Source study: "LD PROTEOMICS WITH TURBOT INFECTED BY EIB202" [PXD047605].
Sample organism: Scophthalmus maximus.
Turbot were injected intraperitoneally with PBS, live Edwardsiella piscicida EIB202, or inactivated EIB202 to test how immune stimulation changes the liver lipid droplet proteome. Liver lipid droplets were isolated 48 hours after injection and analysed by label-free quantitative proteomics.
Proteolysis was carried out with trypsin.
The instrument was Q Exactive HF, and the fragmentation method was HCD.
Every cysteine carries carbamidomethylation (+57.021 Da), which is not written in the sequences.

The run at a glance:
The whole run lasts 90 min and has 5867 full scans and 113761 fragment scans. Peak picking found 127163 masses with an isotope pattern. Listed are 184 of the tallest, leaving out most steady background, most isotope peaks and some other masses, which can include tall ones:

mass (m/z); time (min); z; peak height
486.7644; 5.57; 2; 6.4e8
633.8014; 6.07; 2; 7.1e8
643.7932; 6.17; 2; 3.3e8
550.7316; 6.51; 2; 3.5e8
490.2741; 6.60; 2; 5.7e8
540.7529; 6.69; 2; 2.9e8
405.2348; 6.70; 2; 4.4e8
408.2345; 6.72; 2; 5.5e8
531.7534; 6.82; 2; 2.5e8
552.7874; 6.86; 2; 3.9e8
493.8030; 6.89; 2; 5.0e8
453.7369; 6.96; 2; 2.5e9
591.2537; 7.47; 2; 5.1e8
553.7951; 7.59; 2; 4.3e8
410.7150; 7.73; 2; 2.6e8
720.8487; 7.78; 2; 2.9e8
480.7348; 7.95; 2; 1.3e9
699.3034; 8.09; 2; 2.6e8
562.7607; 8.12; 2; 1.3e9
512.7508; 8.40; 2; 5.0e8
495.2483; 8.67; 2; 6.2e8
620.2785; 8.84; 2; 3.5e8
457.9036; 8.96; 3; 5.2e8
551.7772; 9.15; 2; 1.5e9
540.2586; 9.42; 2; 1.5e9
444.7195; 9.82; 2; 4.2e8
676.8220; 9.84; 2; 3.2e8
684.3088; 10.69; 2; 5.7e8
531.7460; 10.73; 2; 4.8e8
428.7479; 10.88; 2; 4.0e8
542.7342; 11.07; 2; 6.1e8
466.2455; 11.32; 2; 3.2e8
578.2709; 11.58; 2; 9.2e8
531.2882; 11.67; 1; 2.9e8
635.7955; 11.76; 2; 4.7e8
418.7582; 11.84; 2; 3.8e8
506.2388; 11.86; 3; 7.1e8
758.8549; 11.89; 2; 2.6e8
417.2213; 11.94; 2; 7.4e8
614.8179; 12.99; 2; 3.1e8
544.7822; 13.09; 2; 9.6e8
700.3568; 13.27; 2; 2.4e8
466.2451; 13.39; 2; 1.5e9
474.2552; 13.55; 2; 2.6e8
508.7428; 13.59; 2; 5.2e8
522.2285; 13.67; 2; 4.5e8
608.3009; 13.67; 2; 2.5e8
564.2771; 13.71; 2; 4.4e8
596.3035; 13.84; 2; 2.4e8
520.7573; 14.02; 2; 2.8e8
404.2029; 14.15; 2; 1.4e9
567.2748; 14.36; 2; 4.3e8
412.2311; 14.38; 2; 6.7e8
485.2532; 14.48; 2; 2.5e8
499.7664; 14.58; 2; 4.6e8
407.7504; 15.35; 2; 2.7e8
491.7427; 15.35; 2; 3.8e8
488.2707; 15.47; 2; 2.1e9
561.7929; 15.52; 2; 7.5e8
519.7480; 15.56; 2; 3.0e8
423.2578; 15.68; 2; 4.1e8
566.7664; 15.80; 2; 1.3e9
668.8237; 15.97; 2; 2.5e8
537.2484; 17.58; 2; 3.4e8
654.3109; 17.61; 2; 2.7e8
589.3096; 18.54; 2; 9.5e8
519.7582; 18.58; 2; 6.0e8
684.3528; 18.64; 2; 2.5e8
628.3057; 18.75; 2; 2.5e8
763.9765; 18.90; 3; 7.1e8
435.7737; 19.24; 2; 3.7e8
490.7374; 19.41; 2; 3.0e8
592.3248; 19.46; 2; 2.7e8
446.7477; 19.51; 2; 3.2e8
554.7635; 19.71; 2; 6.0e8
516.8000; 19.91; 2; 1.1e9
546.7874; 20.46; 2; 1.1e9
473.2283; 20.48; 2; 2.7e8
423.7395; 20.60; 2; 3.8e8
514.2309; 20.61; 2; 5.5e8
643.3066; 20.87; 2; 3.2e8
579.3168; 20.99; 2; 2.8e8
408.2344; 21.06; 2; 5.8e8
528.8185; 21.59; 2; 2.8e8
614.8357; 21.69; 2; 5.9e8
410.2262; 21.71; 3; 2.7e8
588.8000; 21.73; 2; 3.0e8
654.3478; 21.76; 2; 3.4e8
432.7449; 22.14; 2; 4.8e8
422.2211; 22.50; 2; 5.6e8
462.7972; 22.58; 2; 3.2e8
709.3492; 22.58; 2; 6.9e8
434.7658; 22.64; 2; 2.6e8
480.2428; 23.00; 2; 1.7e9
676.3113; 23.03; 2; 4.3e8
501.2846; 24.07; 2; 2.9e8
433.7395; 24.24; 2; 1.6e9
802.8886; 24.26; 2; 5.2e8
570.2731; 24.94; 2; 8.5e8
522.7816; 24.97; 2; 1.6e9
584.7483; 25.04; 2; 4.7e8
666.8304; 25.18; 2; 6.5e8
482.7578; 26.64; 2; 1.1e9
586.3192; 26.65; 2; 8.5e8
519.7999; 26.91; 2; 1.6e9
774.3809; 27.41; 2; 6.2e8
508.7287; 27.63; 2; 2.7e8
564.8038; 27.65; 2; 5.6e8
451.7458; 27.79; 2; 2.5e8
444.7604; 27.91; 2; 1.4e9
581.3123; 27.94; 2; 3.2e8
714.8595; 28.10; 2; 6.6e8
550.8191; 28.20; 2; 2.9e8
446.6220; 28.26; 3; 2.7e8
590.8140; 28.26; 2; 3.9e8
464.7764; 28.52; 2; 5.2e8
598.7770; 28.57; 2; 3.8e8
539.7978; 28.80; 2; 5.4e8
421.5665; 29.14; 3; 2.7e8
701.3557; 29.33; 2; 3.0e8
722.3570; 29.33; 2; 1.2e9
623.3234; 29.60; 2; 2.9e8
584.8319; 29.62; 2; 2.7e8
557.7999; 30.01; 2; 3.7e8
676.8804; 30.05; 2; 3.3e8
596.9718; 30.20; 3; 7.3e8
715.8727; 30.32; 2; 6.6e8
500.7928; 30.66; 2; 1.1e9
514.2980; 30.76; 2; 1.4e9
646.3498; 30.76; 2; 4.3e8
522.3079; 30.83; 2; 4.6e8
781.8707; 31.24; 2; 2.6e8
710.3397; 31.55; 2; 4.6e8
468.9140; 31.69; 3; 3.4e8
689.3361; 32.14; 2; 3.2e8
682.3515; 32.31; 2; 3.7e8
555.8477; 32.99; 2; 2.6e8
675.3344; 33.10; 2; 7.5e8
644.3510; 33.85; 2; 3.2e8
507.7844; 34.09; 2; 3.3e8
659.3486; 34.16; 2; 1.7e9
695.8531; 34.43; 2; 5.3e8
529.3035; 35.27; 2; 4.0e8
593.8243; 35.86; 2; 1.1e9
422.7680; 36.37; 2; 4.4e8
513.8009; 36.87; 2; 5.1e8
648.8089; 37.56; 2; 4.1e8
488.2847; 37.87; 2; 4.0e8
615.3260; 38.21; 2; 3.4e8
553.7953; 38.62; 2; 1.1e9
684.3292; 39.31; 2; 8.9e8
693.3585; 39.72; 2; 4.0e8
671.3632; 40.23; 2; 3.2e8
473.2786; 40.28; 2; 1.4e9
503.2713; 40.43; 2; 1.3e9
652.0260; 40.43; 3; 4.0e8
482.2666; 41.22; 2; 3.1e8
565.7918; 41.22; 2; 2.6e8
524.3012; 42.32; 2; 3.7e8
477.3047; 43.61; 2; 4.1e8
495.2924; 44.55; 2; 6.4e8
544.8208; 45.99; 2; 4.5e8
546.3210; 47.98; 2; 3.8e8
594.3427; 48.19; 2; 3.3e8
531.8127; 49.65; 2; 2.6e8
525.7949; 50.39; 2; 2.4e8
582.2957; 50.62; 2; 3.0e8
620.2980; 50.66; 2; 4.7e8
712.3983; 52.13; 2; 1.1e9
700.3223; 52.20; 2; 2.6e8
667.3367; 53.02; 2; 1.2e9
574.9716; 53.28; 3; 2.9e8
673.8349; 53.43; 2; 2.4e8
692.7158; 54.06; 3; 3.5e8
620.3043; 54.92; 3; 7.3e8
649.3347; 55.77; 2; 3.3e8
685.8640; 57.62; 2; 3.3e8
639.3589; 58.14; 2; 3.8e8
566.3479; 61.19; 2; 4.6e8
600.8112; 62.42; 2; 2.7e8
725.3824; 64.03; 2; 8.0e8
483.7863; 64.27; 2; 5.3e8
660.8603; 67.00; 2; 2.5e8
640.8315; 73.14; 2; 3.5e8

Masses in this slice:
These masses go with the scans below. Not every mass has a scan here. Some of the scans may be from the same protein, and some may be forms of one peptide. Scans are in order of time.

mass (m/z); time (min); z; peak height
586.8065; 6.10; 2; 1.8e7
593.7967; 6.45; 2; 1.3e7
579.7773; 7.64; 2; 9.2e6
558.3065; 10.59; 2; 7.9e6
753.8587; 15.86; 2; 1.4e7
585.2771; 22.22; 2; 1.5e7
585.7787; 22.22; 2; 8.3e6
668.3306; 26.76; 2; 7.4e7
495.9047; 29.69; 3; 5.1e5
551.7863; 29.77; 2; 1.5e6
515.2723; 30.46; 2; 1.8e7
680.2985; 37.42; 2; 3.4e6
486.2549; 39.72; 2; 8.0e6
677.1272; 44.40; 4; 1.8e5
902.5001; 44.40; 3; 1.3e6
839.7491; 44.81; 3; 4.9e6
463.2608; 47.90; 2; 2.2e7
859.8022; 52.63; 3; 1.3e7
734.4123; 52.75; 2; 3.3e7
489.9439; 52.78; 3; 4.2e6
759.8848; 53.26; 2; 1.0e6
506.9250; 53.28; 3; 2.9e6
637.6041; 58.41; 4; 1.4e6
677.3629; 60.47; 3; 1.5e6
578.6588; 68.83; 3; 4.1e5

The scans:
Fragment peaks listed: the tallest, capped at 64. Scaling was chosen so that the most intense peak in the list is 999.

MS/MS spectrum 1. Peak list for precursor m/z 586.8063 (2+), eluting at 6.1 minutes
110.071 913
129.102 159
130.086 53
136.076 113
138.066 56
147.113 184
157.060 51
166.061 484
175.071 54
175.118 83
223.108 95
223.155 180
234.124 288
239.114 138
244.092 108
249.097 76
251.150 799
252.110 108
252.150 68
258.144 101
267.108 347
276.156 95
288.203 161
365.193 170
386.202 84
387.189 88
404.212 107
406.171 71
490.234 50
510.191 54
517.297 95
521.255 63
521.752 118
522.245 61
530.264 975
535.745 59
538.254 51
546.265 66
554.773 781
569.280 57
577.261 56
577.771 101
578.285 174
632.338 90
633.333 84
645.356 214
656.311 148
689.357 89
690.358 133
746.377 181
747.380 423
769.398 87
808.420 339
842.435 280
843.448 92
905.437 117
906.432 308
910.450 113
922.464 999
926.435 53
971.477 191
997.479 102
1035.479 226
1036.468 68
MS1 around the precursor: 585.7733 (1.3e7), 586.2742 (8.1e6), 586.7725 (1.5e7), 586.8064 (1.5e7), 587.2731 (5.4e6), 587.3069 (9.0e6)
Likeliest peptide: IHNYGAIQEK - 0.99
Peak identities: [(922.464, "y_8"), (530.264, "y_9++"), (110.071, "H immonium"), (251.150, "b_2"), (808.420, "y_7"), (645.356, "y_6"), (147.113, "y_1"), (223.155, "a_2"), (365.193, "b_3"), (129.102, "y_1-H2O"), (656.311, "b_6"), (521.752, "y_9-NH3++"), (905.437, "y_8-NH3"), (136.076, "Y immonium"), (252.110, "internal HN"), (404.212, "y_3"), (258.144, "y_2-H2O"), (276.156, "y_2"), (517.297, "y_4"), (387.189, "y_3-NH3"), (769.398, "b_7"), (386.202, "y_3-H2O"), (406.171, "internal NYGA"), (521.255, "y_9-H2O++"), (130.086, "y_1-NH3")]

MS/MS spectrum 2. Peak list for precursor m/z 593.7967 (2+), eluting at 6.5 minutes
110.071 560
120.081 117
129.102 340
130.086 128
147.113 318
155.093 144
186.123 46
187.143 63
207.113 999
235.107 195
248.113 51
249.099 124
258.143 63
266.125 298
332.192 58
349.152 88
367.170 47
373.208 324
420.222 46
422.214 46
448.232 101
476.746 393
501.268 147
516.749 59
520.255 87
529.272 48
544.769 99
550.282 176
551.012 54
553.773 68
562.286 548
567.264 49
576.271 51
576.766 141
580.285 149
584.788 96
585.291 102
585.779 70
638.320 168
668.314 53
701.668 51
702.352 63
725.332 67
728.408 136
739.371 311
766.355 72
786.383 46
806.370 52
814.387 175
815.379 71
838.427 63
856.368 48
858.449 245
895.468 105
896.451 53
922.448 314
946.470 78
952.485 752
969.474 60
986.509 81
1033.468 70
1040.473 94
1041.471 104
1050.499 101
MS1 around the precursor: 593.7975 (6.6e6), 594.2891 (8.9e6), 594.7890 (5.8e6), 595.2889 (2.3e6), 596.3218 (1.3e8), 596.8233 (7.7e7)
Likeliest peptide: SFGGVTHGAPEK - 0.99
Peak identities: [(207.113, "a_2"), (952.485, "y_10"), (110.071, "H immonium"), (476.746, "y_10++"), (129.102, "y_1-H2O"), (373.208, "y_3"), (147.113, "y_1"), (739.371, "y_7"), (266.125, "internal HGA"), (235.107, "b_2"), (550.282, "y_11++"), (814.387, "b_9"), (638.320, "y_6"), (501.268, "y_5"), (130.086, "y_1-NH3"), (120.081, "F immonium"), (895.468, "y_9"), (1041.471, "b_11 13C"), (585.291, "prec-NH3++"), (448.232, "y_9++"), (584.788, "prec-H2O++"), (1040.473, "b_11"), (349.152, "b_4"), (725.332, "b_8-H2O"), (838.427, "y_8"), (258.143, "y_2-H2O"), (668.314, "b_7-H2O"), (367.170, "internal THGA"), (786.383, "a_9")]

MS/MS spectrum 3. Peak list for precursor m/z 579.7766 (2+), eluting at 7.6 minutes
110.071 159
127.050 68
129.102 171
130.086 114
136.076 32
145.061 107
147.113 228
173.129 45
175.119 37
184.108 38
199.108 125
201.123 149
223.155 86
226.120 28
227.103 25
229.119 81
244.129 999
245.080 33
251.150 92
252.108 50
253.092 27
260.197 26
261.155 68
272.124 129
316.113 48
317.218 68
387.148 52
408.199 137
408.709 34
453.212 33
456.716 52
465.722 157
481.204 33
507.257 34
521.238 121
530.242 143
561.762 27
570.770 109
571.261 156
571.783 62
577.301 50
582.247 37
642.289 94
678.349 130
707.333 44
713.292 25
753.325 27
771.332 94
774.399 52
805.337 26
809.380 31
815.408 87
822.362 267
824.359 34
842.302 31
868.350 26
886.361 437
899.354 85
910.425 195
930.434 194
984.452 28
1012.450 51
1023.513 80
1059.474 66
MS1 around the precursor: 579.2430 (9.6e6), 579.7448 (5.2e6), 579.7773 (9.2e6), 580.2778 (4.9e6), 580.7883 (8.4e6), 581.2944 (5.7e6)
Likeliest peptide: VEDHTMEGLK - 0.99
Peak identities: [(147.113, "y_1"), (930.434, "y_8"), (129.102, "y_1-H2O"), (110.071, "H immonium"), (465.722, "y_8++"), (571.261, "prec-NH3++"), (201.123, "a_2"), (530.242, "y_9++"), (678.349, "y_6"), (521.238, "y_9-H2O++"), (130.086, "y_1-NH3"), (570.770, "prec-H2O++"), (815.408, "y_7"), (899.354, "b_8"), (229.119, "b_2"), (317.218, "y_3"), (1059.474, "y_9"), (456.716, "y_8-H2O++"), (1012.450, "b_9"), (577.301, "y_5"), (582.247, "b_5"), (481.204, "b_4"), (453.212, "a_4"), (260.197, "y_2"), (713.292, "b_6")]

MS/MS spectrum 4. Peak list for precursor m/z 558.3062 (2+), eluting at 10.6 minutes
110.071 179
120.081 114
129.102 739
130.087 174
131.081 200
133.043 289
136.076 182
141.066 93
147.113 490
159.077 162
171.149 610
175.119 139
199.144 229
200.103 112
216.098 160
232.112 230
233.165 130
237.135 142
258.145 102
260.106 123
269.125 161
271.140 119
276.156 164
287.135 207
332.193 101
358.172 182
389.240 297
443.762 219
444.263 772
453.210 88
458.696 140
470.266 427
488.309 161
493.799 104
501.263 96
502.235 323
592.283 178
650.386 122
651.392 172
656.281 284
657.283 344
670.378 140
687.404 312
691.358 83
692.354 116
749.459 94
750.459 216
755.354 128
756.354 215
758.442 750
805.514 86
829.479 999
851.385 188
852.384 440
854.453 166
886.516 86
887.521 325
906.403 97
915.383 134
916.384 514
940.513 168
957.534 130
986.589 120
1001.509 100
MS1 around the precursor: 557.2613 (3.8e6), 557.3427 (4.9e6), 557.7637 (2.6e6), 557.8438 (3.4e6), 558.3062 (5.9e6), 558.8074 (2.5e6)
Likeliest peptide: ASQAAQAVLEK - 0.99
Peak identities: [(829.479, "y_8"), (758.442, "y_7"), (129.102, "y_1-H2O"), (147.113, "y_1"), (470.266, "y_9-H2O++"), (687.404, "y_6"), (389.240, "y_3"), (287.135, "b_3"), (131.081, "a_2"), (358.172, "b_4"), (130.087, "y_1-NH3"), (940.513, "y_9-NH3"), (276.156, "y_2"), (159.077, "b_2"), (269.125, "b_3-H2O"), (488.309, "y_4"), (670.378, "y_6-NH3"), (957.534, "y_9"), (271.140, "internal QAA"), (258.145, "y_2-H2O"), (141.066, "b_2-H2O")]

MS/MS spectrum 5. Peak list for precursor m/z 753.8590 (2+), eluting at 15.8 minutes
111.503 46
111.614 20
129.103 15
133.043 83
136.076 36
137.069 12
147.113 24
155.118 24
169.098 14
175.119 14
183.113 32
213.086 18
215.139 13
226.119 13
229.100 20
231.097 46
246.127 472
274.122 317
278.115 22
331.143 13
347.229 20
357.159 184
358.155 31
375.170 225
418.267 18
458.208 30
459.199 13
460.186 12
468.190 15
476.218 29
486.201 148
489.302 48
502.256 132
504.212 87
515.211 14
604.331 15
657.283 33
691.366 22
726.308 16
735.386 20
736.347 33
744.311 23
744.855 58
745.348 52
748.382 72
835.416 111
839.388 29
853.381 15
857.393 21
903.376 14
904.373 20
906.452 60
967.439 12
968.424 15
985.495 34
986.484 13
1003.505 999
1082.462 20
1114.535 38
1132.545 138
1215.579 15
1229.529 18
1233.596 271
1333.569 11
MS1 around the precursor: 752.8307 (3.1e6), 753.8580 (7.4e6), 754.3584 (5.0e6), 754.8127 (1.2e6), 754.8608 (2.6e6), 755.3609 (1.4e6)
Likeliest peptide: CLTEPASGSDAASIK - 0.99
Peak identities: [(1003.505, "y_11"), (246.127, "a_2"), (274.122, "b_2"), (1233.596, "y_13"), (375.170, "b_3"), (357.159, "b_3-H2O"), (486.201, "b_4-H2O"), (1132.545, "y_12"), (502.256, "y_11++"), (835.416, "y_9"), (504.212, "b_4"), (133.043, "a_1"), (748.382, "y_8"), (906.452, "y_10"), (744.855, "prec-H2O++"), (745.348, "prec-NH3++"), (489.302, "y_5"), (231.097, "internal TE"), (1114.535, "y_12-H2O"), (985.495, "y_11-H2O"), (476.218, "a_4"), (147.113, "y_1"), (691.366, "y_7"), (347.229, "y_3"), (213.086, "internal TE-H2O"), (418.267, "y_4"), (129.103, "y_1-H2O"), (1215.579, "y_13-H2O"), (604.331, "y_6"), (169.098, "internal PA"), (515.211, "internal PASGSD"), (215.139, "internal LT"), (986.484, "y_11-NH3")]

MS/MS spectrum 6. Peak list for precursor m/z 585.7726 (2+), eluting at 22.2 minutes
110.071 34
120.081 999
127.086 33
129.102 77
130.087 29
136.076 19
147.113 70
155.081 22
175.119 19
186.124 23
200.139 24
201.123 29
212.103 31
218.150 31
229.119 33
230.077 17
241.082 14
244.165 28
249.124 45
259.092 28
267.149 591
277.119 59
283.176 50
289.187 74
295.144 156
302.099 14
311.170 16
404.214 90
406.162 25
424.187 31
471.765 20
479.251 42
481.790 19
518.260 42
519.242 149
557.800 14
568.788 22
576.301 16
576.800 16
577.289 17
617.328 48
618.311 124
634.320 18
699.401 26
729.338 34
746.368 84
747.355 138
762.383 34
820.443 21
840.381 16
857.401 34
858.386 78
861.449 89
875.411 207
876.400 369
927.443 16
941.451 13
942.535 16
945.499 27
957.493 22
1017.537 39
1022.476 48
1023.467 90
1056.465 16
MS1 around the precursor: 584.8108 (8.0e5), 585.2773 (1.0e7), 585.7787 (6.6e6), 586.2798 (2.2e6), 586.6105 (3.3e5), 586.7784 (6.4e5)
Likeliest peptide: FFEEVN[Deamidated]DAAK - 0.95
Peak identities: [(120.081, "F immonium"), (267.149, "a_2"), (876.400, "y_8"), (295.144, "b_2"), (519.242, "y_5"), (747.355, "y_7"), (618.311, "y_6"), (404.214, "y_4"), (1023.467, "y_9"), (858.386, "y_8-H2O"), (129.102, "y_1-H2O"), (289.187, "y_3"), (147.113, "y_1"), (277.119, "internal FE"), (249.124, "internal FE-CO"), (729.338, "y_7-H2O"), (229.119, "internal EV"), (218.150, "y_2"), (424.187, "b_3"), (201.123, "y_2-NH3"), (130.087, "y_1-NH3"), (259.092, "internal EE"), (406.162, "internal FEE"), (200.139, "y_2-H2O"), (302.099, "internal N[Deamidated]DA"), (241.082, "internal EE-H2O")]

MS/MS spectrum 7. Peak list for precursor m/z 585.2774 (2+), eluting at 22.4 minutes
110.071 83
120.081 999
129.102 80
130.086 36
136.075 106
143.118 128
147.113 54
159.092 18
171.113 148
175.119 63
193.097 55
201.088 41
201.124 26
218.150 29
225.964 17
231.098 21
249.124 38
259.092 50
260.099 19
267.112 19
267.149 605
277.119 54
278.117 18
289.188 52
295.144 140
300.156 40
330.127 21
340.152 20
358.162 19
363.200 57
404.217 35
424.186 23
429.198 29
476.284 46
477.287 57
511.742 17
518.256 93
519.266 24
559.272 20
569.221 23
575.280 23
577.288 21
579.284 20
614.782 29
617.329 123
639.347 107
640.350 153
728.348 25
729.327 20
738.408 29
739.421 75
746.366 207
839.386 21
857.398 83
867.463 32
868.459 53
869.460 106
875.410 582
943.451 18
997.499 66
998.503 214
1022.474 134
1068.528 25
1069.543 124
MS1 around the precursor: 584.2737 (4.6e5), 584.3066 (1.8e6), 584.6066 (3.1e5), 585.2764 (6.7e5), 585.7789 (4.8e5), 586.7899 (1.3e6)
Against scan 6, this peptide measures about 0.99 Da lighter. Shared peaks include that scan's b_2, b_3, y_1, y_2, y_3 and y_4. Moved by the same mass: that scan's y_5 to 518.256, y_6 to 617.329, y_7 to 746.366, y_8 to 875.410, y_9 to 1022.474.
Likeliest peptide: FFEEVNDAAK - 0.99
Peak identities: [(120.081, "F immonium"), (267.149, "a_2"), (875.410, "y_8"), (746.366, "y_7"), (295.144, "b_2"), (1022.474, "y_9"), (617.329, "y_6"), (518.256, "y_5"), (857.398, "y_8-H2O"), (129.102, "y_1-H2O"), (277.119, "internal FE"), (147.113, "y_1"), (289.188, "y_3"), (259.092, "internal EE"), (249.124, "internal FE-CO"), (130.086, "y_1-NH3"), (404.217, "y_4"), (218.150, "y_2"), (429.198, "y_8-H2O++"), (201.124, "y_2-NH3"), (728.348, "y_7-H2O"), (424.186, "b_3"), (231.098, "internal EE-CO"), (340.152, "internal EEV-H2O"), (358.162, "internal EEV"), (511.742, "y_9++")]
Likely co-fragmented peptide: VAEEVYLSTR, 2+, precursor 583.80. Ions: b_2 171.113, y_1 175.119, b_3 300.156, y_3 363.200, y_4 476.284, y_5 639.347

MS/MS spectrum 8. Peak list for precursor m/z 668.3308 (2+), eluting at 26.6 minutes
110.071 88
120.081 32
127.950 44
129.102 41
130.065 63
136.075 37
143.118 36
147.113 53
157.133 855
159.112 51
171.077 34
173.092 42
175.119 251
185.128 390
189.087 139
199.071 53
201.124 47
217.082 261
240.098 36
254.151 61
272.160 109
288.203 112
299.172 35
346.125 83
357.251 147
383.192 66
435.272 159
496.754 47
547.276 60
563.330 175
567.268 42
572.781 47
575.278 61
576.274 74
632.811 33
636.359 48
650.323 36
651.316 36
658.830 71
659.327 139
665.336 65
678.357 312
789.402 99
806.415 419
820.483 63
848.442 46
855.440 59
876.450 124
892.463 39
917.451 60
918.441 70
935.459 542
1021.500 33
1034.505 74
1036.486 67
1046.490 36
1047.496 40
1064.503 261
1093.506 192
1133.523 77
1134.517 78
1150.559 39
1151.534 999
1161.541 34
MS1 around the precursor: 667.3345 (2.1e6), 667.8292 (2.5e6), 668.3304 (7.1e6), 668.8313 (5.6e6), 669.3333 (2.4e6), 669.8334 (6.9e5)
Likeliest peptide: ALSEEQDQFLR - 0.99
Peak identities: [(1151.534, "y_9"), (157.133, "a_2"), (935.459, "y_7"), (806.415, "y_6"), (185.128, "b_2"), (678.357, "y_5"), (1064.503, "y_8"), (217.082, "internal SE"), (175.119, "y_1"), (563.330, "y_4"), (435.272, "y_3"), (659.327, "prec-H2O++"), (189.087, "internal SE-CO"), (288.203, "y_2"), (272.160, "b_3"), (346.125, "internal SEE"), (1134.517, "y_9-H2O 13C"), (1133.523, "y_9-H2O"), (576.274, "y_9++"), (383.192, "b_4-H2O"), (254.151, "b_3-H2O"), (917.451, "y_7-H2O"), (199.071, "internal SE-H2O"), (201.124, "internal LS"), (567.268, "y_9-H2O++"), (1047.496, "y_8-H2O 13C"), (1046.490, "y_8-H2O"), (1161.541, "b_10"), (632.811, "y_10++"), (120.081, "F immonium")]

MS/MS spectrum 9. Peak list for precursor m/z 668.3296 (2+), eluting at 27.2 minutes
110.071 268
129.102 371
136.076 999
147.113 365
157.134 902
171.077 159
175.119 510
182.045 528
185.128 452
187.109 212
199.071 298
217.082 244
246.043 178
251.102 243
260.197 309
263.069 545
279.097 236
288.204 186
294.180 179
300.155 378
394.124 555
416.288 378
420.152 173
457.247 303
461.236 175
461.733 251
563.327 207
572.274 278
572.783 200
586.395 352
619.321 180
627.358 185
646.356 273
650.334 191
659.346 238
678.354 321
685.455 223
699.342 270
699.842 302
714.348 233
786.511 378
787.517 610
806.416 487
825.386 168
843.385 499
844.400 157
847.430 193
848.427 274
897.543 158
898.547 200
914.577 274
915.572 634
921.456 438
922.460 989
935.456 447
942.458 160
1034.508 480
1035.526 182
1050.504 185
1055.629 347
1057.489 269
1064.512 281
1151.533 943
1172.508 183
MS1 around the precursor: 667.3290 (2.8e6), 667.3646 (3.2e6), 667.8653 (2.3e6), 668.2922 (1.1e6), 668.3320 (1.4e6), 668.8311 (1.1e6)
The same precursor as scan 8. Recurring here: that scan's y_1, y_2, y_4, y_5, y_6, y_7, y_8 and y_9.
Likeliest peptide: ALSEEQDQFLR - 0.99
Peak identities: [(1151.533, "y_9"), (157.134, "a_2"), (175.119, "y_1"), (806.416, "y_6"), (185.128, "b_2"), (935.456, "y_7"), (678.354, "y_5"), (1064.512, "y_8"), (563.327, "y_4"), (288.204, "y_2")]

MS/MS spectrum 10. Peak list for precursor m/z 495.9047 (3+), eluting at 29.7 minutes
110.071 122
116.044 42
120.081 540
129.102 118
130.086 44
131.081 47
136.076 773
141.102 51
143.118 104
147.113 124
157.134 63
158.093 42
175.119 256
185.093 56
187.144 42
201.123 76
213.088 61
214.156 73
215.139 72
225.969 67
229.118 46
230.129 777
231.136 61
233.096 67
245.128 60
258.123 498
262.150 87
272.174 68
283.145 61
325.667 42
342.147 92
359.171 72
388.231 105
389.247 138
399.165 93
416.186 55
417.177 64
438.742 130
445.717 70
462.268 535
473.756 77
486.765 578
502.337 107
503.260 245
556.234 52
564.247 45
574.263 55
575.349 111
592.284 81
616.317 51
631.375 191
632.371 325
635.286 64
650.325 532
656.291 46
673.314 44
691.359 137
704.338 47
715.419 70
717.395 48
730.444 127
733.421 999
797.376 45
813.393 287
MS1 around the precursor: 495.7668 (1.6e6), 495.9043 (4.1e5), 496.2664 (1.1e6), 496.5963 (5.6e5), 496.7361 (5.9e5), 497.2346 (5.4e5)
Likeliest peptide: ASNTAEVYFDNVR - 0.90
Peak identities: [(136.076, "Y immonium"), (120.081, "F immonium"), (650.325, "y_5"), (813.393, "y_6"), (175.119, "y_1"), (503.260, "y_4"), (388.231, "y_3"), (245.128, "a_3"), (556.234, "b_6-H2O"), (131.081, "a_2"), (656.291, "b_7-NH3"), (673.314, "b_7"), (325.667, "y_5++"), (158.093, "y_1-NH3")]

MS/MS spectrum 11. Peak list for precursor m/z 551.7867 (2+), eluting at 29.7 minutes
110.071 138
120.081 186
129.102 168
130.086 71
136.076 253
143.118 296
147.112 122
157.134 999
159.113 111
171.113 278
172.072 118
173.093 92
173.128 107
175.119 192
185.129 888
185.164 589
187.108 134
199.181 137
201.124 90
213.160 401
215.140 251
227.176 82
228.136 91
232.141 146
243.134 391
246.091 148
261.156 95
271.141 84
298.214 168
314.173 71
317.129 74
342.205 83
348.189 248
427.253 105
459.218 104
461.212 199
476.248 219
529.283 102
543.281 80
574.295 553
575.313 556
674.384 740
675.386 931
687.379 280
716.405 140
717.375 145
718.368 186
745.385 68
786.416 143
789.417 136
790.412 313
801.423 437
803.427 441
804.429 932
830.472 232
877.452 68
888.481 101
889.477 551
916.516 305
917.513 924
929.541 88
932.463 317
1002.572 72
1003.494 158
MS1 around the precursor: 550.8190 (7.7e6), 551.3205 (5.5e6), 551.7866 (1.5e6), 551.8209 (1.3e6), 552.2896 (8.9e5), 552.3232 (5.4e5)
Likeliest peptide: VAMNILNN[Deamidated]GR - 0.95; or VAMNILN[Deamidated]NGR - 0.05
The fragments leave the site open.
Peak identities for the leading candidate: [(574.295, "y_5"), (801.423, "y_7"), (932.463, "y_8"), (143.118, "a_2"), (687.379, "y_6"), (171.113, "b_2"), (461.212, "y_4"), (175.119, "y_1"), (1003.494, "y_9"), (232.141, "y_2"), (529.283, "b_5")]

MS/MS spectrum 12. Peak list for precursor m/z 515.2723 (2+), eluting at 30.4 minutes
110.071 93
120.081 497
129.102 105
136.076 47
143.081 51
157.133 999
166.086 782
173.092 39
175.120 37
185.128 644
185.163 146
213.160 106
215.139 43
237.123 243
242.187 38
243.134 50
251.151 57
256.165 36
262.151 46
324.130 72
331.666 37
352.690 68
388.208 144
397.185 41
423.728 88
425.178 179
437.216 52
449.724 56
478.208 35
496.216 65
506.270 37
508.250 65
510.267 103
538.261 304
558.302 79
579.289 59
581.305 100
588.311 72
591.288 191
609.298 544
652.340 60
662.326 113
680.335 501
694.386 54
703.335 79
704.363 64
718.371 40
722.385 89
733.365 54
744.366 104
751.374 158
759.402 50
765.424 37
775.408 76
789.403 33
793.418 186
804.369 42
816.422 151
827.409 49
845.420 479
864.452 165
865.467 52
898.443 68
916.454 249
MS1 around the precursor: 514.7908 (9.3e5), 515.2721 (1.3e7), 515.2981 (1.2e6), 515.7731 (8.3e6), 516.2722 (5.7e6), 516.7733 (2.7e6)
Likeliest peptide: LATGEHIAAF - 0.99
Peak identities: [(157.133, "a_2"), (166.086, "y_1"), (185.128, "b_2"), (609.298, "b_6"), (120.081, "F immonium"), (845.420, "y_8"), (916.454, "y_9"), (237.123, "y_2"), (591.288, "b_6-H2O"), (793.418, "b_8"), (425.178, "internal TGEH"), (864.452, "b_9"), (388.208, "b_8-H2O++"), (744.366, "y_7"), (581.305, "a_6"), (110.071, "H immonium"), (722.385, "b_7"), (423.728, "b_9-H2O++"), (558.302, "y_5"), (775.408, "b_8-H2O"), (324.130, "internal GEH"), (352.690, "b_7-H2O++"), (898.443, "y_9-H2O"), (704.363, "b_7-H2O"), (251.151, "internal HI"), (449.724, "y_9-H2O++"), (694.386, "a_7"), (437.216, "internal GEHI"), (143.081, "internal AA"), (827.409, "y_8-H2O"), (173.092, "internal AT"), (765.424, "a_8"), (506.270, "prec-H2O++"), (256.165, "internal IAA")]

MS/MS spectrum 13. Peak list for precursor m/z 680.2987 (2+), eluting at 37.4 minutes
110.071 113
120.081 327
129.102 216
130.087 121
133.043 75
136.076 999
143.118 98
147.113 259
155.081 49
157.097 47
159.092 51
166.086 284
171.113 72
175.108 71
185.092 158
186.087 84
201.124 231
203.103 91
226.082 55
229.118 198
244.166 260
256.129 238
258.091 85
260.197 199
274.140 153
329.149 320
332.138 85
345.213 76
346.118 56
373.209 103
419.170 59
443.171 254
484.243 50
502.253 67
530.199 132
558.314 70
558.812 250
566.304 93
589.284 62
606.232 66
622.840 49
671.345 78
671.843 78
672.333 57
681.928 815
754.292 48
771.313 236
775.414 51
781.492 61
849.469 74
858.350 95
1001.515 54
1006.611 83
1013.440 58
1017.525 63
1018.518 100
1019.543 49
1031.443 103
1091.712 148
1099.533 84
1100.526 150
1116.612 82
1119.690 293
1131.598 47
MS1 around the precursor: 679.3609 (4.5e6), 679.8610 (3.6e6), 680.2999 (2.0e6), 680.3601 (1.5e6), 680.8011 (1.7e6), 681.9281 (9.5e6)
Likeliest peptide: TTAVESPCGQYF - 0.99
Peak identities: [(136.076, "Y immonium"), (120.081, "F immonium"), (329.149, "y_2"), (166.086, "y_1"), (443.171, "internal PCGQ"), (256.129, "b_3-H2O"), (771.313, "y_6"), (185.092, "b_2-H2O"), (274.140, "b_3"), (373.209, "b_4"), (1031.443, "b_10"), (858.350, "y_7"), (203.103, "b_2"), (345.213, "a_4"), (133.043, "C(cam) immonium"), (175.108, "a_2"), (502.253, "b_5"), (606.232, "internal PCGQY"), (589.284, "b_6"), (1013.440, "b_10-H2O"), (346.118, "internal CGQ"), (484.243, "b_5-H2O"), (754.292, "y_6-NH3")]

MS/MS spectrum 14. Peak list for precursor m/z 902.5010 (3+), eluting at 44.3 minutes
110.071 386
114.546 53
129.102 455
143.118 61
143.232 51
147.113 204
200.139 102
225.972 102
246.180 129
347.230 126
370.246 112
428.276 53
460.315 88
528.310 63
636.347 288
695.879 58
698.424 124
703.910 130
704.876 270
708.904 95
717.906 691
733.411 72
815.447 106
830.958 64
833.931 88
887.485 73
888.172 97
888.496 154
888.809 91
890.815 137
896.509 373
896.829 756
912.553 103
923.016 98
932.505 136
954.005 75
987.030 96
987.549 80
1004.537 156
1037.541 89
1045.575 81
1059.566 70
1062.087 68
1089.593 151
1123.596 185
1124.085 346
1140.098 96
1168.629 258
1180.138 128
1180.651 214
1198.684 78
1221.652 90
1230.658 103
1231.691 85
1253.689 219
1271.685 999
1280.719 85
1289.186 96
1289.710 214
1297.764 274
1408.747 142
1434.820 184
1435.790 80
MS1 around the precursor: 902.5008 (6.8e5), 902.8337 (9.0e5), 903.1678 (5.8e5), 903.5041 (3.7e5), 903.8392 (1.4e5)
Likeliest peptide: KAGLGTGLTLQGTVHPELAQSGELTVK - 0.99
Peak identities: [(1271.685, "y_12"), (896.829, "prec-NH3+++"), (717.906, "b_15++"), (129.102, "y_1-H2O"), (110.071, "H immonium"), (896.509, "prec-H2O+++"), (636.347, "y_12++"), (1297.764, "b_14"), (704.876, "y_13++"), (1168.629, "y_23++"), (1253.689, "y_25++"), (1180.651, "b_13-H2O"), (147.113, "y_1"), (1123.596, "b_23++"), (1434.820, "b_15"), (1004.537, "y_19++"), (1089.593, "y_21++"), (1408.747, "y_13"), (932.505, "y_9"), (246.180, "y_2"), (1180.138, "b_24++"), (347.230, "y_3"), (698.424, "b_8"), (370.246, "b_4"), (912.553, "b_10"), (1230.658, "b_25++"), (200.139, "b_2"), (923.016, "b_19++"), (987.030, "b_20++"), (1289.186, "y_26++"), (708.904, "b_15-H2O++"), (1221.652, "b_25-H2O++"), (460.315, "y_4"), (1280.719, "b_14-NH3"), (1045.575, "y_10"), (1198.684, "b_13"), (954.005, "y_18++"), (887.485, "b_18++"), (733.411, "y_7"), (830.958, "b_17++"), (528.310, "b_6"), (695.879, "y_13-H2O++")]

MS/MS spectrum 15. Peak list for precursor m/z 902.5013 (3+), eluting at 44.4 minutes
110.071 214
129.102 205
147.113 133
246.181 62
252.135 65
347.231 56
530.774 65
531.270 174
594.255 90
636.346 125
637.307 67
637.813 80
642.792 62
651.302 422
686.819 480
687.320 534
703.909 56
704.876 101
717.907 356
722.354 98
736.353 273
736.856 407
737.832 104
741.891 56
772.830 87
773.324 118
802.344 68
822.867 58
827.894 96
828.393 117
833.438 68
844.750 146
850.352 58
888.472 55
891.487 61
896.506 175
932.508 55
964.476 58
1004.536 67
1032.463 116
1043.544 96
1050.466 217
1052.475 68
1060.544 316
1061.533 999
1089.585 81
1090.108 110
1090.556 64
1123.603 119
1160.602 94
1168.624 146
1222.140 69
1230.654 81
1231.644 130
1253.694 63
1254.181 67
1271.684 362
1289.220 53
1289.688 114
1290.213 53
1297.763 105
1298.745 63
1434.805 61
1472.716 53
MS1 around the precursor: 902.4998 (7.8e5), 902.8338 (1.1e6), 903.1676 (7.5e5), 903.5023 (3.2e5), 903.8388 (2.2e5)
Same precursor as scan 14 and at about the same time. The peaks in common include scan 14's y_9, y_12, y_12++, y_13++, y_19++, y_21++, y_23++ and y_25++.
Likeliest peptide: KAGLGTGLTLQGTVHPELAQSGELTVK - 0.98
Peak identities: [(1271.684, "y_12"), (717.907, "b_15++"), (110.071, "H immonium"), (129.102, "y_1-H2O"), (896.506, "prec-H2O+++"), (1168.624, "y_23++"), (147.113, "y_1"), (636.346, "y_12++"), (1123.603, "b_23++"), (1297.763, "b_14"), (704.876, "y_13++"), (1089.585, "y_21++"), (1230.654, "b_25++"), (1222.140, "b_25-NH3++"), (833.438, "y_16++"), (1004.536, "y_19++"), (1253.694, "y_25++"), (246.181, "y_2"), (1434.805, "b_15"), (347.231, "y_3"), (888.472, "y_17-H2O++"), (932.508, "y_9"), (1289.220, "y_26++")]

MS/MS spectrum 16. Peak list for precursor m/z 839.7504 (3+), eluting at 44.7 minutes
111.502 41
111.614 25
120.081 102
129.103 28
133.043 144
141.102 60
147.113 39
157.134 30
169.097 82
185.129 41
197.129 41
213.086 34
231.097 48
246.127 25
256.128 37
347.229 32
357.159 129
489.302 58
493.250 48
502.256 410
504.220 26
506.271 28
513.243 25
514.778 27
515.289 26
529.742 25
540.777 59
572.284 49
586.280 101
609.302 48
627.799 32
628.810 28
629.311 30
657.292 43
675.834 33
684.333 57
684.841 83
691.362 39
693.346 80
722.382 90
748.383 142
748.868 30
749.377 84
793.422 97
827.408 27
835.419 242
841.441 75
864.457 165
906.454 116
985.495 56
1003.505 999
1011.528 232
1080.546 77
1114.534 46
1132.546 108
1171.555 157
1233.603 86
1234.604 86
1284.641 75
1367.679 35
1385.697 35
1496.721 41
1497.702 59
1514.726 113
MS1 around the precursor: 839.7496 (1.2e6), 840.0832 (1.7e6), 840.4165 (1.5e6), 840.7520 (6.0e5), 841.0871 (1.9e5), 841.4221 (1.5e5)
Compared with scan 5, this peptide measures about 1010.53 Da heavier. Shared peaks include that scan's y_7, y_8, y_9, y_10, y_11, y_11++, y_12 and y_13. Shifted by that mass: scan 5's b_2 to 1284.641 (b_12 here), b_3 to 1385.697 (b_13 here), b_4 to 1514.726 (b_14 here).
Likeliest peptide: LATGEHIAAFCLTEPASGSDAASIK - 0.99
Peak identities: [(1003.505, "y_11"), (502.256, "y_11++"), (835.419, "y_9"), (1011.528, "b_10"), (864.457, "b_9"), (1171.555, "b_11"), (133.043, "C(cam) immonium"), (748.383, "y_8"), (906.454, "y_10"), (1514.726, "b_14"), (1132.546, "y_12"), (120.081, "F immonium"), (586.280, "b_11++"), (793.422, "b_8"), (722.382, "b_7"), (1233.603, "y_13"), (1234.604, "y_13 13C"), (169.097, "internal PA"), (693.346, "b_13++"), (1284.641, "b_12"), (141.102, "internal PA-CO"), (489.302, "y_5"), (985.495, "y_11-H2O"), (231.097, "internal TE"), (609.302, "b_6"), (493.250, "y_11-H2O++"), (1114.534, "y_12-H2O"), (1496.721, "b_14-H2O"), (185.129, "b_2"), (147.113, "y_1"), (691.362, "y_7"), (256.128, "internal PAS"), (1385.697, "b_13"), (1367.679, "b_13-H2O"), (213.086, "internal TE-H2O"), (347.229, "y_3"), (748.868, "b_14-H2O++"), (157.134, "a_2"), (506.271, "b_10++"), (129.103, "y_1-H2O")]

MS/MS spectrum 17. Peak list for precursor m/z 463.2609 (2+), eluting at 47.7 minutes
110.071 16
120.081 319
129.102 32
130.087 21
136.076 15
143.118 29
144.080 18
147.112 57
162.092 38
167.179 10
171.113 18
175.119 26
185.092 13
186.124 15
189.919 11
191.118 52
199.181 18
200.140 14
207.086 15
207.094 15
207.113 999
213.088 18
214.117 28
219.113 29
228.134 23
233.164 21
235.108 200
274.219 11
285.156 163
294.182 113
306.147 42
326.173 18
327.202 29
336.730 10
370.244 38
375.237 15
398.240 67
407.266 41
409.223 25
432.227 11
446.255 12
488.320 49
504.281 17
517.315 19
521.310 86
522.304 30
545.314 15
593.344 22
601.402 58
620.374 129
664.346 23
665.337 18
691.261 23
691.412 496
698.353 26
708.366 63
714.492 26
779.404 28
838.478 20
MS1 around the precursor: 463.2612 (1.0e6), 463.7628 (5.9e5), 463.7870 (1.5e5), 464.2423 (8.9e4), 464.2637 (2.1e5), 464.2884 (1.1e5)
Likeliest peptide: SFAVNIFK - 0.99
Peak identities: [(207.113, "a_2"), (691.412, "y_6"), (120.081, "F immonium"), (235.108, "b_2"), (285.156, "internal AVN"), (620.374, "y_5"), (294.182, "y_2"), (521.310, "y_4"), (398.240, "internal AVNI"), (147.112, "y_1"), (191.118, "internal FA-CO"), (306.147, "b_3"), (407.266, "y_3"), (129.102, "y_1-H2O"), (327.202, "internal VNI"), (219.113, "internal FA"), (143.118, "internal AV-CO"), (214.117, "internal VN"), (779.404, "b_7"), (228.134, "internal NI"), (130.087, "y_1-NH3"), (838.478, "y_7"), (171.113, "internal AV"), (504.281, "y_4-NH3"), (186.124, "internal VN-CO"), (200.140, "internal NI-CO"), (432.227, "internal FAVN")]

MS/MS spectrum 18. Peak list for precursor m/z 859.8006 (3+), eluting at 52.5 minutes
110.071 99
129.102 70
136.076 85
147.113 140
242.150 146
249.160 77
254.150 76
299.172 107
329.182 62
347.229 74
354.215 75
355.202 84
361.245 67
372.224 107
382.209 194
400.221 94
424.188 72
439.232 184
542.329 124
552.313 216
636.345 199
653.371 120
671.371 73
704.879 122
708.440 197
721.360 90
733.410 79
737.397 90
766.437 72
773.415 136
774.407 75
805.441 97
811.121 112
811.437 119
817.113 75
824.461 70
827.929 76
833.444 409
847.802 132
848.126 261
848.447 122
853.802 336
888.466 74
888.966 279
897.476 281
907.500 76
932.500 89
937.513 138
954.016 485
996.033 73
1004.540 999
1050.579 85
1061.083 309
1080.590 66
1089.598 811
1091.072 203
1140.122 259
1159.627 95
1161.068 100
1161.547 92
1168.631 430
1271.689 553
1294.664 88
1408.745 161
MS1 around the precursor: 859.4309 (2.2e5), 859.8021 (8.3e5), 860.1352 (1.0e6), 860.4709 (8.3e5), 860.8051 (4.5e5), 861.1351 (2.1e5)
Compared with scan 14, the neutral mass is about 128.10 Da lighter. Shared peaks include scan 14's y_12, y_12++, y_13, y_13++, y_18++, y_19++, y_21++ and y_23++. Moved by the same mass: scan 14's b_4 to 242.150 (b_3 here).
Likeliest peptide: AGLGTGLTLQGTVHPELAQSGELTVK - 0.99
Peak identities: [(1004.540, "y_19++"), (1089.598, "y_21++"), (1271.689, "y_12"), (954.016, "y_18++"), (1168.631, "y_23++"), (833.444, "y_16++"), (853.802, "prec-H2O+++"), (1061.083, "y_20++"), (897.476, "y_17++"), (888.966, "y_17-NH3++"), (1140.122, "y_22++"), (552.313, "b_7-H2O"), (636.345, "y_12++"), (382.209, "b_5-H2O"), (439.232, "b_6-H2O"), (1408.745, "y_13"), (242.150, "b_3"), (147.113, "y_1"), (704.879, "y_13++"), (653.371, "b_8-H2O"), (372.224, "a_5"), (299.172, "b_4"), (110.071, "H immonium"), (1159.627, "y_23-H2O++"), (400.221, "b_5"), (932.500, "y_9"), (733.410, "y_7"), (817.113, "y_24+++"), (888.466, "y_17-H2O++"), (347.229, "y_3"), (671.371, "b_8"), (996.033, "y_19-NH3++"), (766.437, "b_9-H2O"), (129.102, "y_1-H2O"), (1080.590, "y_21-H2O++"), (329.182, "internal GLGT")]

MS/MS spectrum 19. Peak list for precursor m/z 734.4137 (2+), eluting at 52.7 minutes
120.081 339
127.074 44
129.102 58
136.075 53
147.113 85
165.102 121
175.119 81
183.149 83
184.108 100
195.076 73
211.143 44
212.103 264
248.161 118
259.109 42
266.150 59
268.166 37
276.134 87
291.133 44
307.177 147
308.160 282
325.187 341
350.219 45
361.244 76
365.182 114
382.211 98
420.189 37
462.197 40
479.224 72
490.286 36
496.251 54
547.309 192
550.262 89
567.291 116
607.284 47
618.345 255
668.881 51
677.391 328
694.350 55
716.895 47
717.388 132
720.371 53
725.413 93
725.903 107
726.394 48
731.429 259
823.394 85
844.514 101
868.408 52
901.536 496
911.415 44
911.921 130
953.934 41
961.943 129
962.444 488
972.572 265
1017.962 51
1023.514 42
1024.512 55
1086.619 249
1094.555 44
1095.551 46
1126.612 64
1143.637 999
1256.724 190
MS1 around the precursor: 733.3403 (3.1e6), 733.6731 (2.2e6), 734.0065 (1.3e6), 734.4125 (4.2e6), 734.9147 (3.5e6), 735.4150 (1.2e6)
Likeliest peptide: NPLGNAGLLAGELTK - 0.99
Peak identities: [(1143.637, "y_12"), (901.536, "y_9"), (325.187, "b_3"), (677.391, "y_14++"), (308.160, "b_3-NH3"), (972.572, "y_10"), (212.103, "b_2"), (731.429, "y_7"), (618.345, "y_6"), (1086.619, "y_11"), (547.309, "y_5"), (1256.724, "y_13"), (307.177, "b_3-H2O"), (248.161, "y_2"), (567.291, "b_6"), (365.182, "b_4-NH3"), (725.903, "prec-NH3++"), (844.514, "y_8"), (184.108, "a_2"), (382.211, "b_4"), (725.413, "prec-H2O++"), (550.262, "b_6-NH3"), (147.113, "y_1"), (183.149, "internal PL-CO"), (361.244, "y_3"), (195.076, "b_2-NH3"), (479.224, "b_5-NH3"), (1126.612, "y_12-NH3"), (129.102, "y_1-H2O"), (496.251, "b_5"), (720.371, "b_8-NH3"), (668.881, "y_14-NH3++"), (607.284, "b_7-NH3"), (211.143, "internal PL"), (268.166, "internal PLG"), (490.286, "y_4")]

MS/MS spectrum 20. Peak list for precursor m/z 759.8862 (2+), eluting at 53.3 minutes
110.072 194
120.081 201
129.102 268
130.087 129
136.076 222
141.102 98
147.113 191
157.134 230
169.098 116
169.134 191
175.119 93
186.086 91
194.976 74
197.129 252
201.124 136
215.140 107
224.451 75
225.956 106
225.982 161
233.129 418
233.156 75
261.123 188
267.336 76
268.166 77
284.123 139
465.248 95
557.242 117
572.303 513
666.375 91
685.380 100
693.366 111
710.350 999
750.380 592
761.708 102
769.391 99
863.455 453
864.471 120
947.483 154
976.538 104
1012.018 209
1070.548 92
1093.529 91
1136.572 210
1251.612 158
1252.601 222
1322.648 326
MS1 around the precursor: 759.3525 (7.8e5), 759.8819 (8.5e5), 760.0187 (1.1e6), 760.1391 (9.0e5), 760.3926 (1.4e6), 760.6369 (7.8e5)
Likeliest peptide: VPADCLLGEVGGGFK - 0.99
Peak identities: [(710.350, "y_14++"), (750.380, "y_8"), (863.455, "y_9"), (1322.648, "y_13"), (129.102, "y_1-H2O"), (197.129, "b_2"), (1136.572, "y_11"), (120.081, "F immonium"), (169.134, "a_2"), (147.113, "y_1"), (1251.612, "y_12"), (284.123, "internal PAD"), (130.087, "y_1-NH3"), (557.242, "internal PADCL"), (169.098, "internal PA"), (693.366, "y_7"), (976.538, "y_10"), (769.391, "b_7"), (141.102, "internal PA-CO"), (465.248, "y_5"), (1093.529, "b_11-H2O"), (268.166, "b_3")]

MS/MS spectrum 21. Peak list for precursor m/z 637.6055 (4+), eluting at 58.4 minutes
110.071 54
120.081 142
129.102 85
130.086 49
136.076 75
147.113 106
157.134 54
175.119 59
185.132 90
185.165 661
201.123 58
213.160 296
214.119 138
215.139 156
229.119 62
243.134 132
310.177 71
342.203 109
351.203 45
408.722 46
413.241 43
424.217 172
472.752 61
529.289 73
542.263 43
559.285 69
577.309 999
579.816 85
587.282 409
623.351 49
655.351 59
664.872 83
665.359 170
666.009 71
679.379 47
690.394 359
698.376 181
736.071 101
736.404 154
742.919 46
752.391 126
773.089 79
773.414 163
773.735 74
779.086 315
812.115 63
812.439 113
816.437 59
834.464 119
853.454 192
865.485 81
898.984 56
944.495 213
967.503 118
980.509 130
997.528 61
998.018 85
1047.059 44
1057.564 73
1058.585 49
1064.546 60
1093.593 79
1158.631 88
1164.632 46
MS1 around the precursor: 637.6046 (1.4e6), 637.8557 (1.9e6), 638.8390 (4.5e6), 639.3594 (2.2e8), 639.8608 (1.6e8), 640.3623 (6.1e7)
Likeliest peptide: LVEIVGSHDLGVGITLGAHQSIGFK - 0.99
Peak identities: [(185.165, "a_2"), (779.086, "y_23+++"), (213.160, "b_2"), (944.495, "y_9"), (698.376, "y_21+++"), (665.359, "y_20+++"), (736.404, "y_22+++ 13C"), (120.081, "F immonium"), (214.119, "internal GVG"), (342.203, "b_3"), (147.113, "y_1"), (736.071, "y_22+++"), (1158.631, "y_11"), (129.102, "y_1-H2O"), (579.816, "y_11++"), (664.872, "y_13++"), (529.289, "y_10++"), (812.115, "y_24+++"), (997.528, "y_20++"), (472.752, "y_9++"), (816.437, "y_7"), (110.071, "H immonium"), (130.086, "y_1-NH3"), (679.379, "y_6"), (742.919, "y_15++"), (408.722, "y_7++"), (351.203, "y_3"), (1047.059, "y_21++")]

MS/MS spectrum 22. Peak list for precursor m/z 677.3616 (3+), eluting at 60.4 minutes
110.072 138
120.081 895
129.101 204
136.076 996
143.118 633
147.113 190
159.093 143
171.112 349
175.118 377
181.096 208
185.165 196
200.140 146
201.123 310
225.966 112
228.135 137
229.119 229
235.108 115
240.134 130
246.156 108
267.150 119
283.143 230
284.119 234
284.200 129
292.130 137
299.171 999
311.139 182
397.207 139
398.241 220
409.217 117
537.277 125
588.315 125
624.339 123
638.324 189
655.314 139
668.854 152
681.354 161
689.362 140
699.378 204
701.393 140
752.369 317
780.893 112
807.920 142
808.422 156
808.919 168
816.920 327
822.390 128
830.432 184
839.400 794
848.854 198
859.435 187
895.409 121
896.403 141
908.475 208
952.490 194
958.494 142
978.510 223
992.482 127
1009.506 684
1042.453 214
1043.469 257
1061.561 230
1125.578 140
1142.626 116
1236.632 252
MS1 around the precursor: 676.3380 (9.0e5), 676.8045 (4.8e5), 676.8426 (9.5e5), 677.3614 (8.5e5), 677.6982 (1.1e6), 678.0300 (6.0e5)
Likeliest peptide: GLQVPADLGGLGLSNTQYAR - 0.99
Peak identities: [(299.171, "b_3"), (136.076, "Y immonium"), (839.400, "y_7"), (1009.506, "y_9"), (143.118, "a_2"), (175.118, "y_1"), (171.112, "b_2"), (816.920, "y_16++"), (752.369, "y_6"), (201.123, "internal LS"), (1236.632, "y_12"), (1061.561, "b_12-NH3"), (229.119, "internal DL"), (978.510, "y_19-NH3++"), (398.241, "b_4"), (908.475, "b_10"), (952.490, "y_8"), (638.324, "y_5"), (808.919, "y_16-H2O++ 13C2"), (681.354, "b_7"), (808.422, "y_16-H2O++ 13C"), (200.140, "internal QV-CO"), (807.920, "y_16-H2O++"), (397.207, "internal PADL"), (228.135, "internal QV"), (292.130, "internal QY"), (992.482, "y_9-NH3"), (537.277, "y_4"), (409.217, "y_3"), (235.108, "internal YA"), (246.156, "y_2")]

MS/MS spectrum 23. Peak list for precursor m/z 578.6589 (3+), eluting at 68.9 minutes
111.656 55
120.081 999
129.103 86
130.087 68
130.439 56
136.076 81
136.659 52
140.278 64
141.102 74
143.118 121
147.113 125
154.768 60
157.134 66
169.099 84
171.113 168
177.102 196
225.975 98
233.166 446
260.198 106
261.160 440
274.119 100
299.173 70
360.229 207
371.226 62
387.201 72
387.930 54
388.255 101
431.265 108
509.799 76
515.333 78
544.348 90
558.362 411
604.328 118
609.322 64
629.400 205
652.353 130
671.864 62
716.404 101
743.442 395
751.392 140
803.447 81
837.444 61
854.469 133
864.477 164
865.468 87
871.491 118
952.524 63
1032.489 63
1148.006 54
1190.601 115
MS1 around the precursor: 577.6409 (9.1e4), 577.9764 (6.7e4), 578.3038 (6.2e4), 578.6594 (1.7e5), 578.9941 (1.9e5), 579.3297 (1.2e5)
Likeliest peptide: LFVALN[Deamidated]GFQNAGIQLK - 0.95
Peak identities: [(120.081, "F immonium"), (233.166, "a_2"), (261.160, "b_2"), (558.362, "y_5"), (743.442, "y_7"), (360.229, "b_3"), (629.400, "y_6"), (171.113, "internal VA"), (854.469, "y_8-NH3"), (652.353, "y_12++"), (147.113, "y_1"), (143.118, "internal VA-CO"), (871.491, "y_8"), (431.265, "b_4"), (260.198, "y_2"), (388.255, "y_3"), (716.404, "b_7"), (544.348, "b_5"), (129.103, "y_1-H2O"), (299.173, "internal GIQ"), (130.087, "y_1-NH3"), (371.226, "y_3-NH3")]

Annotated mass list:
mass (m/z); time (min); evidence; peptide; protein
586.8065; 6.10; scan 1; IHNYGAIQEK; Very long-chain specific acyl-CoA dehydrogenase, mitochondrial (A0A2U9B0Z0)
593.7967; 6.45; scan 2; SFGGVTHGAPEK; Very long-chain specific acyl-CoA dehydrogenase, mitochondrial (A0A2U9B0Z0)
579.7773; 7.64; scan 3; VEDHTMEGLK; Very long-chain specific acyl-CoA dehydrogenase, mitochondrial (A0A2U9B0Z0)
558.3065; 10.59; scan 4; ASQAAQAVLEK; Very long-chain specific acyl-CoA dehydrogenase, mitochondrial (A0A2U9B0Z0)
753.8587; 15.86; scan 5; CLTEPASGSDAASIK; Very long-chain specific acyl-CoA dehydrogenase, mitochondrial (A0A2U9B0Z0)
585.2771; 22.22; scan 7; FFEEVNDAAK; Very long-chain specific acyl-CoA dehydrogenase, mitochondrial (A0A2U9B0Z0)
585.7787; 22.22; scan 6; FFEEVN[Deamidated]DAAK; Very long-chain specific acyl-CoA dehydrogenase, mitochondrial (A0A2U9B0Z0)
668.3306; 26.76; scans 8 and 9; ALSEEQDQFLR; Very long-chain specific acyl-CoA dehydrogenase, mitochondrial (A0A2U9B0Z0)
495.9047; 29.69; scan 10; ASNTAEVYFDNVR; Very long-chain specific acyl-CoA dehydrogenase, mitochondrial (A0A2U9B0Z0)
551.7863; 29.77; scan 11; VAMNILNN[Deamidated]GR (site uncertain); Very long-chain specific acyl-CoA dehydrogenase, mitochondrial (A0A2U9B0Z0)
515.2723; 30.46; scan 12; LATGEHIAAF; Very long-chain specific acyl-CoA dehydrogenase, mitochondrial (A0A2U9B0Z0)
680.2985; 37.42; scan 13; TTAVESPCGQYF; Very long-chain specific acyl-CoA dehydrogenase, mitochondrial (A0A2U9B0Z0)
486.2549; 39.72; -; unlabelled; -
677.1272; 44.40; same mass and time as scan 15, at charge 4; KAGLGTGLTLQGTVHPELAQSGELTVK; Very long-chain specific acyl-CoA dehydrogenase, mitochondrial (A0A2U9B0Z0)
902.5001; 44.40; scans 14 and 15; KAGLGTGLTLQGTVHPELAQSGELTVK; Very long-chain specific acyl-CoA dehydrogenase, mitochondrial (A0A2U9B0Z0)
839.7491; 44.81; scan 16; LATGEHIAAFCLTEPASGSDAASIK; Very long-chain specific acyl-CoA dehydrogenase, mitochondrial (A0A2U9B0Z0)
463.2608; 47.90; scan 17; SFAVNIFK; Very long-chain specific acyl-CoA dehydrogenase, mitochondrial (A0A2U9B0Z0)
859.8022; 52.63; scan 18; AGLGTGLTLQGTVHPELAQSGELTVK; Very long-chain specific acyl-CoA dehydrogenase, mitochondrial (A0A2U9B0Z0)
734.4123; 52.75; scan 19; NPLGNAGLLAGELTK; Very long-chain specific acyl-CoA dehydrogenase, mitochondrial (A0A2U9B0Z0)
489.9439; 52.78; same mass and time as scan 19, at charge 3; NPLGNAGLLAGELTK; Very long-chain specific acyl-CoA dehydrogenase, mitochondrial (A0A2U9B0Z0)
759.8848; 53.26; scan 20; VPADCLLGEVGGGFK; Very long-chain specific acyl-CoA dehydrogenase, mitochondrial (A0A2U9B0Z0)
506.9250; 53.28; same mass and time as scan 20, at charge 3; VPADCLLGEVGGGFK; Very long-chain specific acyl-CoA dehydrogenase, mitochondrial (A0A2U9B0Z0)
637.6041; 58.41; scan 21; LVEIVGSHDLGVGITLGAHQSIGFK; Very long-chain specific acyl-CoA dehydrogenase, mitochondrial (A0A2U9B0Z0)
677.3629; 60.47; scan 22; GLQVPADLGGLGLSNTQYAR; Very long-chain specific acyl-CoA dehydrogenase, mitochondrial (A0A2U9B0Z0)
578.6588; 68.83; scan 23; LFVALN[Deamidated]GFQNAGIQLK; Very long-chain specific acyl-CoA dehydrogenase, mitochondrial (A0A2U9B0Z0)

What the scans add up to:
- Scans 1, 2, 3, 4, 5, 6, 7, 8, 9, 10, 11, 12, 13, 14, 15, 16, 17, 18, 19, 20, 21, 22 and 23: 20 peptides of Very long-chain specific acyl-CoA dehydrogenase, mitochondrial (SMAX5B_001441, A0A2U9B0Z0). These scans cover residues 42-52, 75-82, 96-106, 115-124, 131-140, 146-190, 208-244, 290-301, 307-344, 376-385, 473-488, 496-510 and 515-541 of its 657 residues.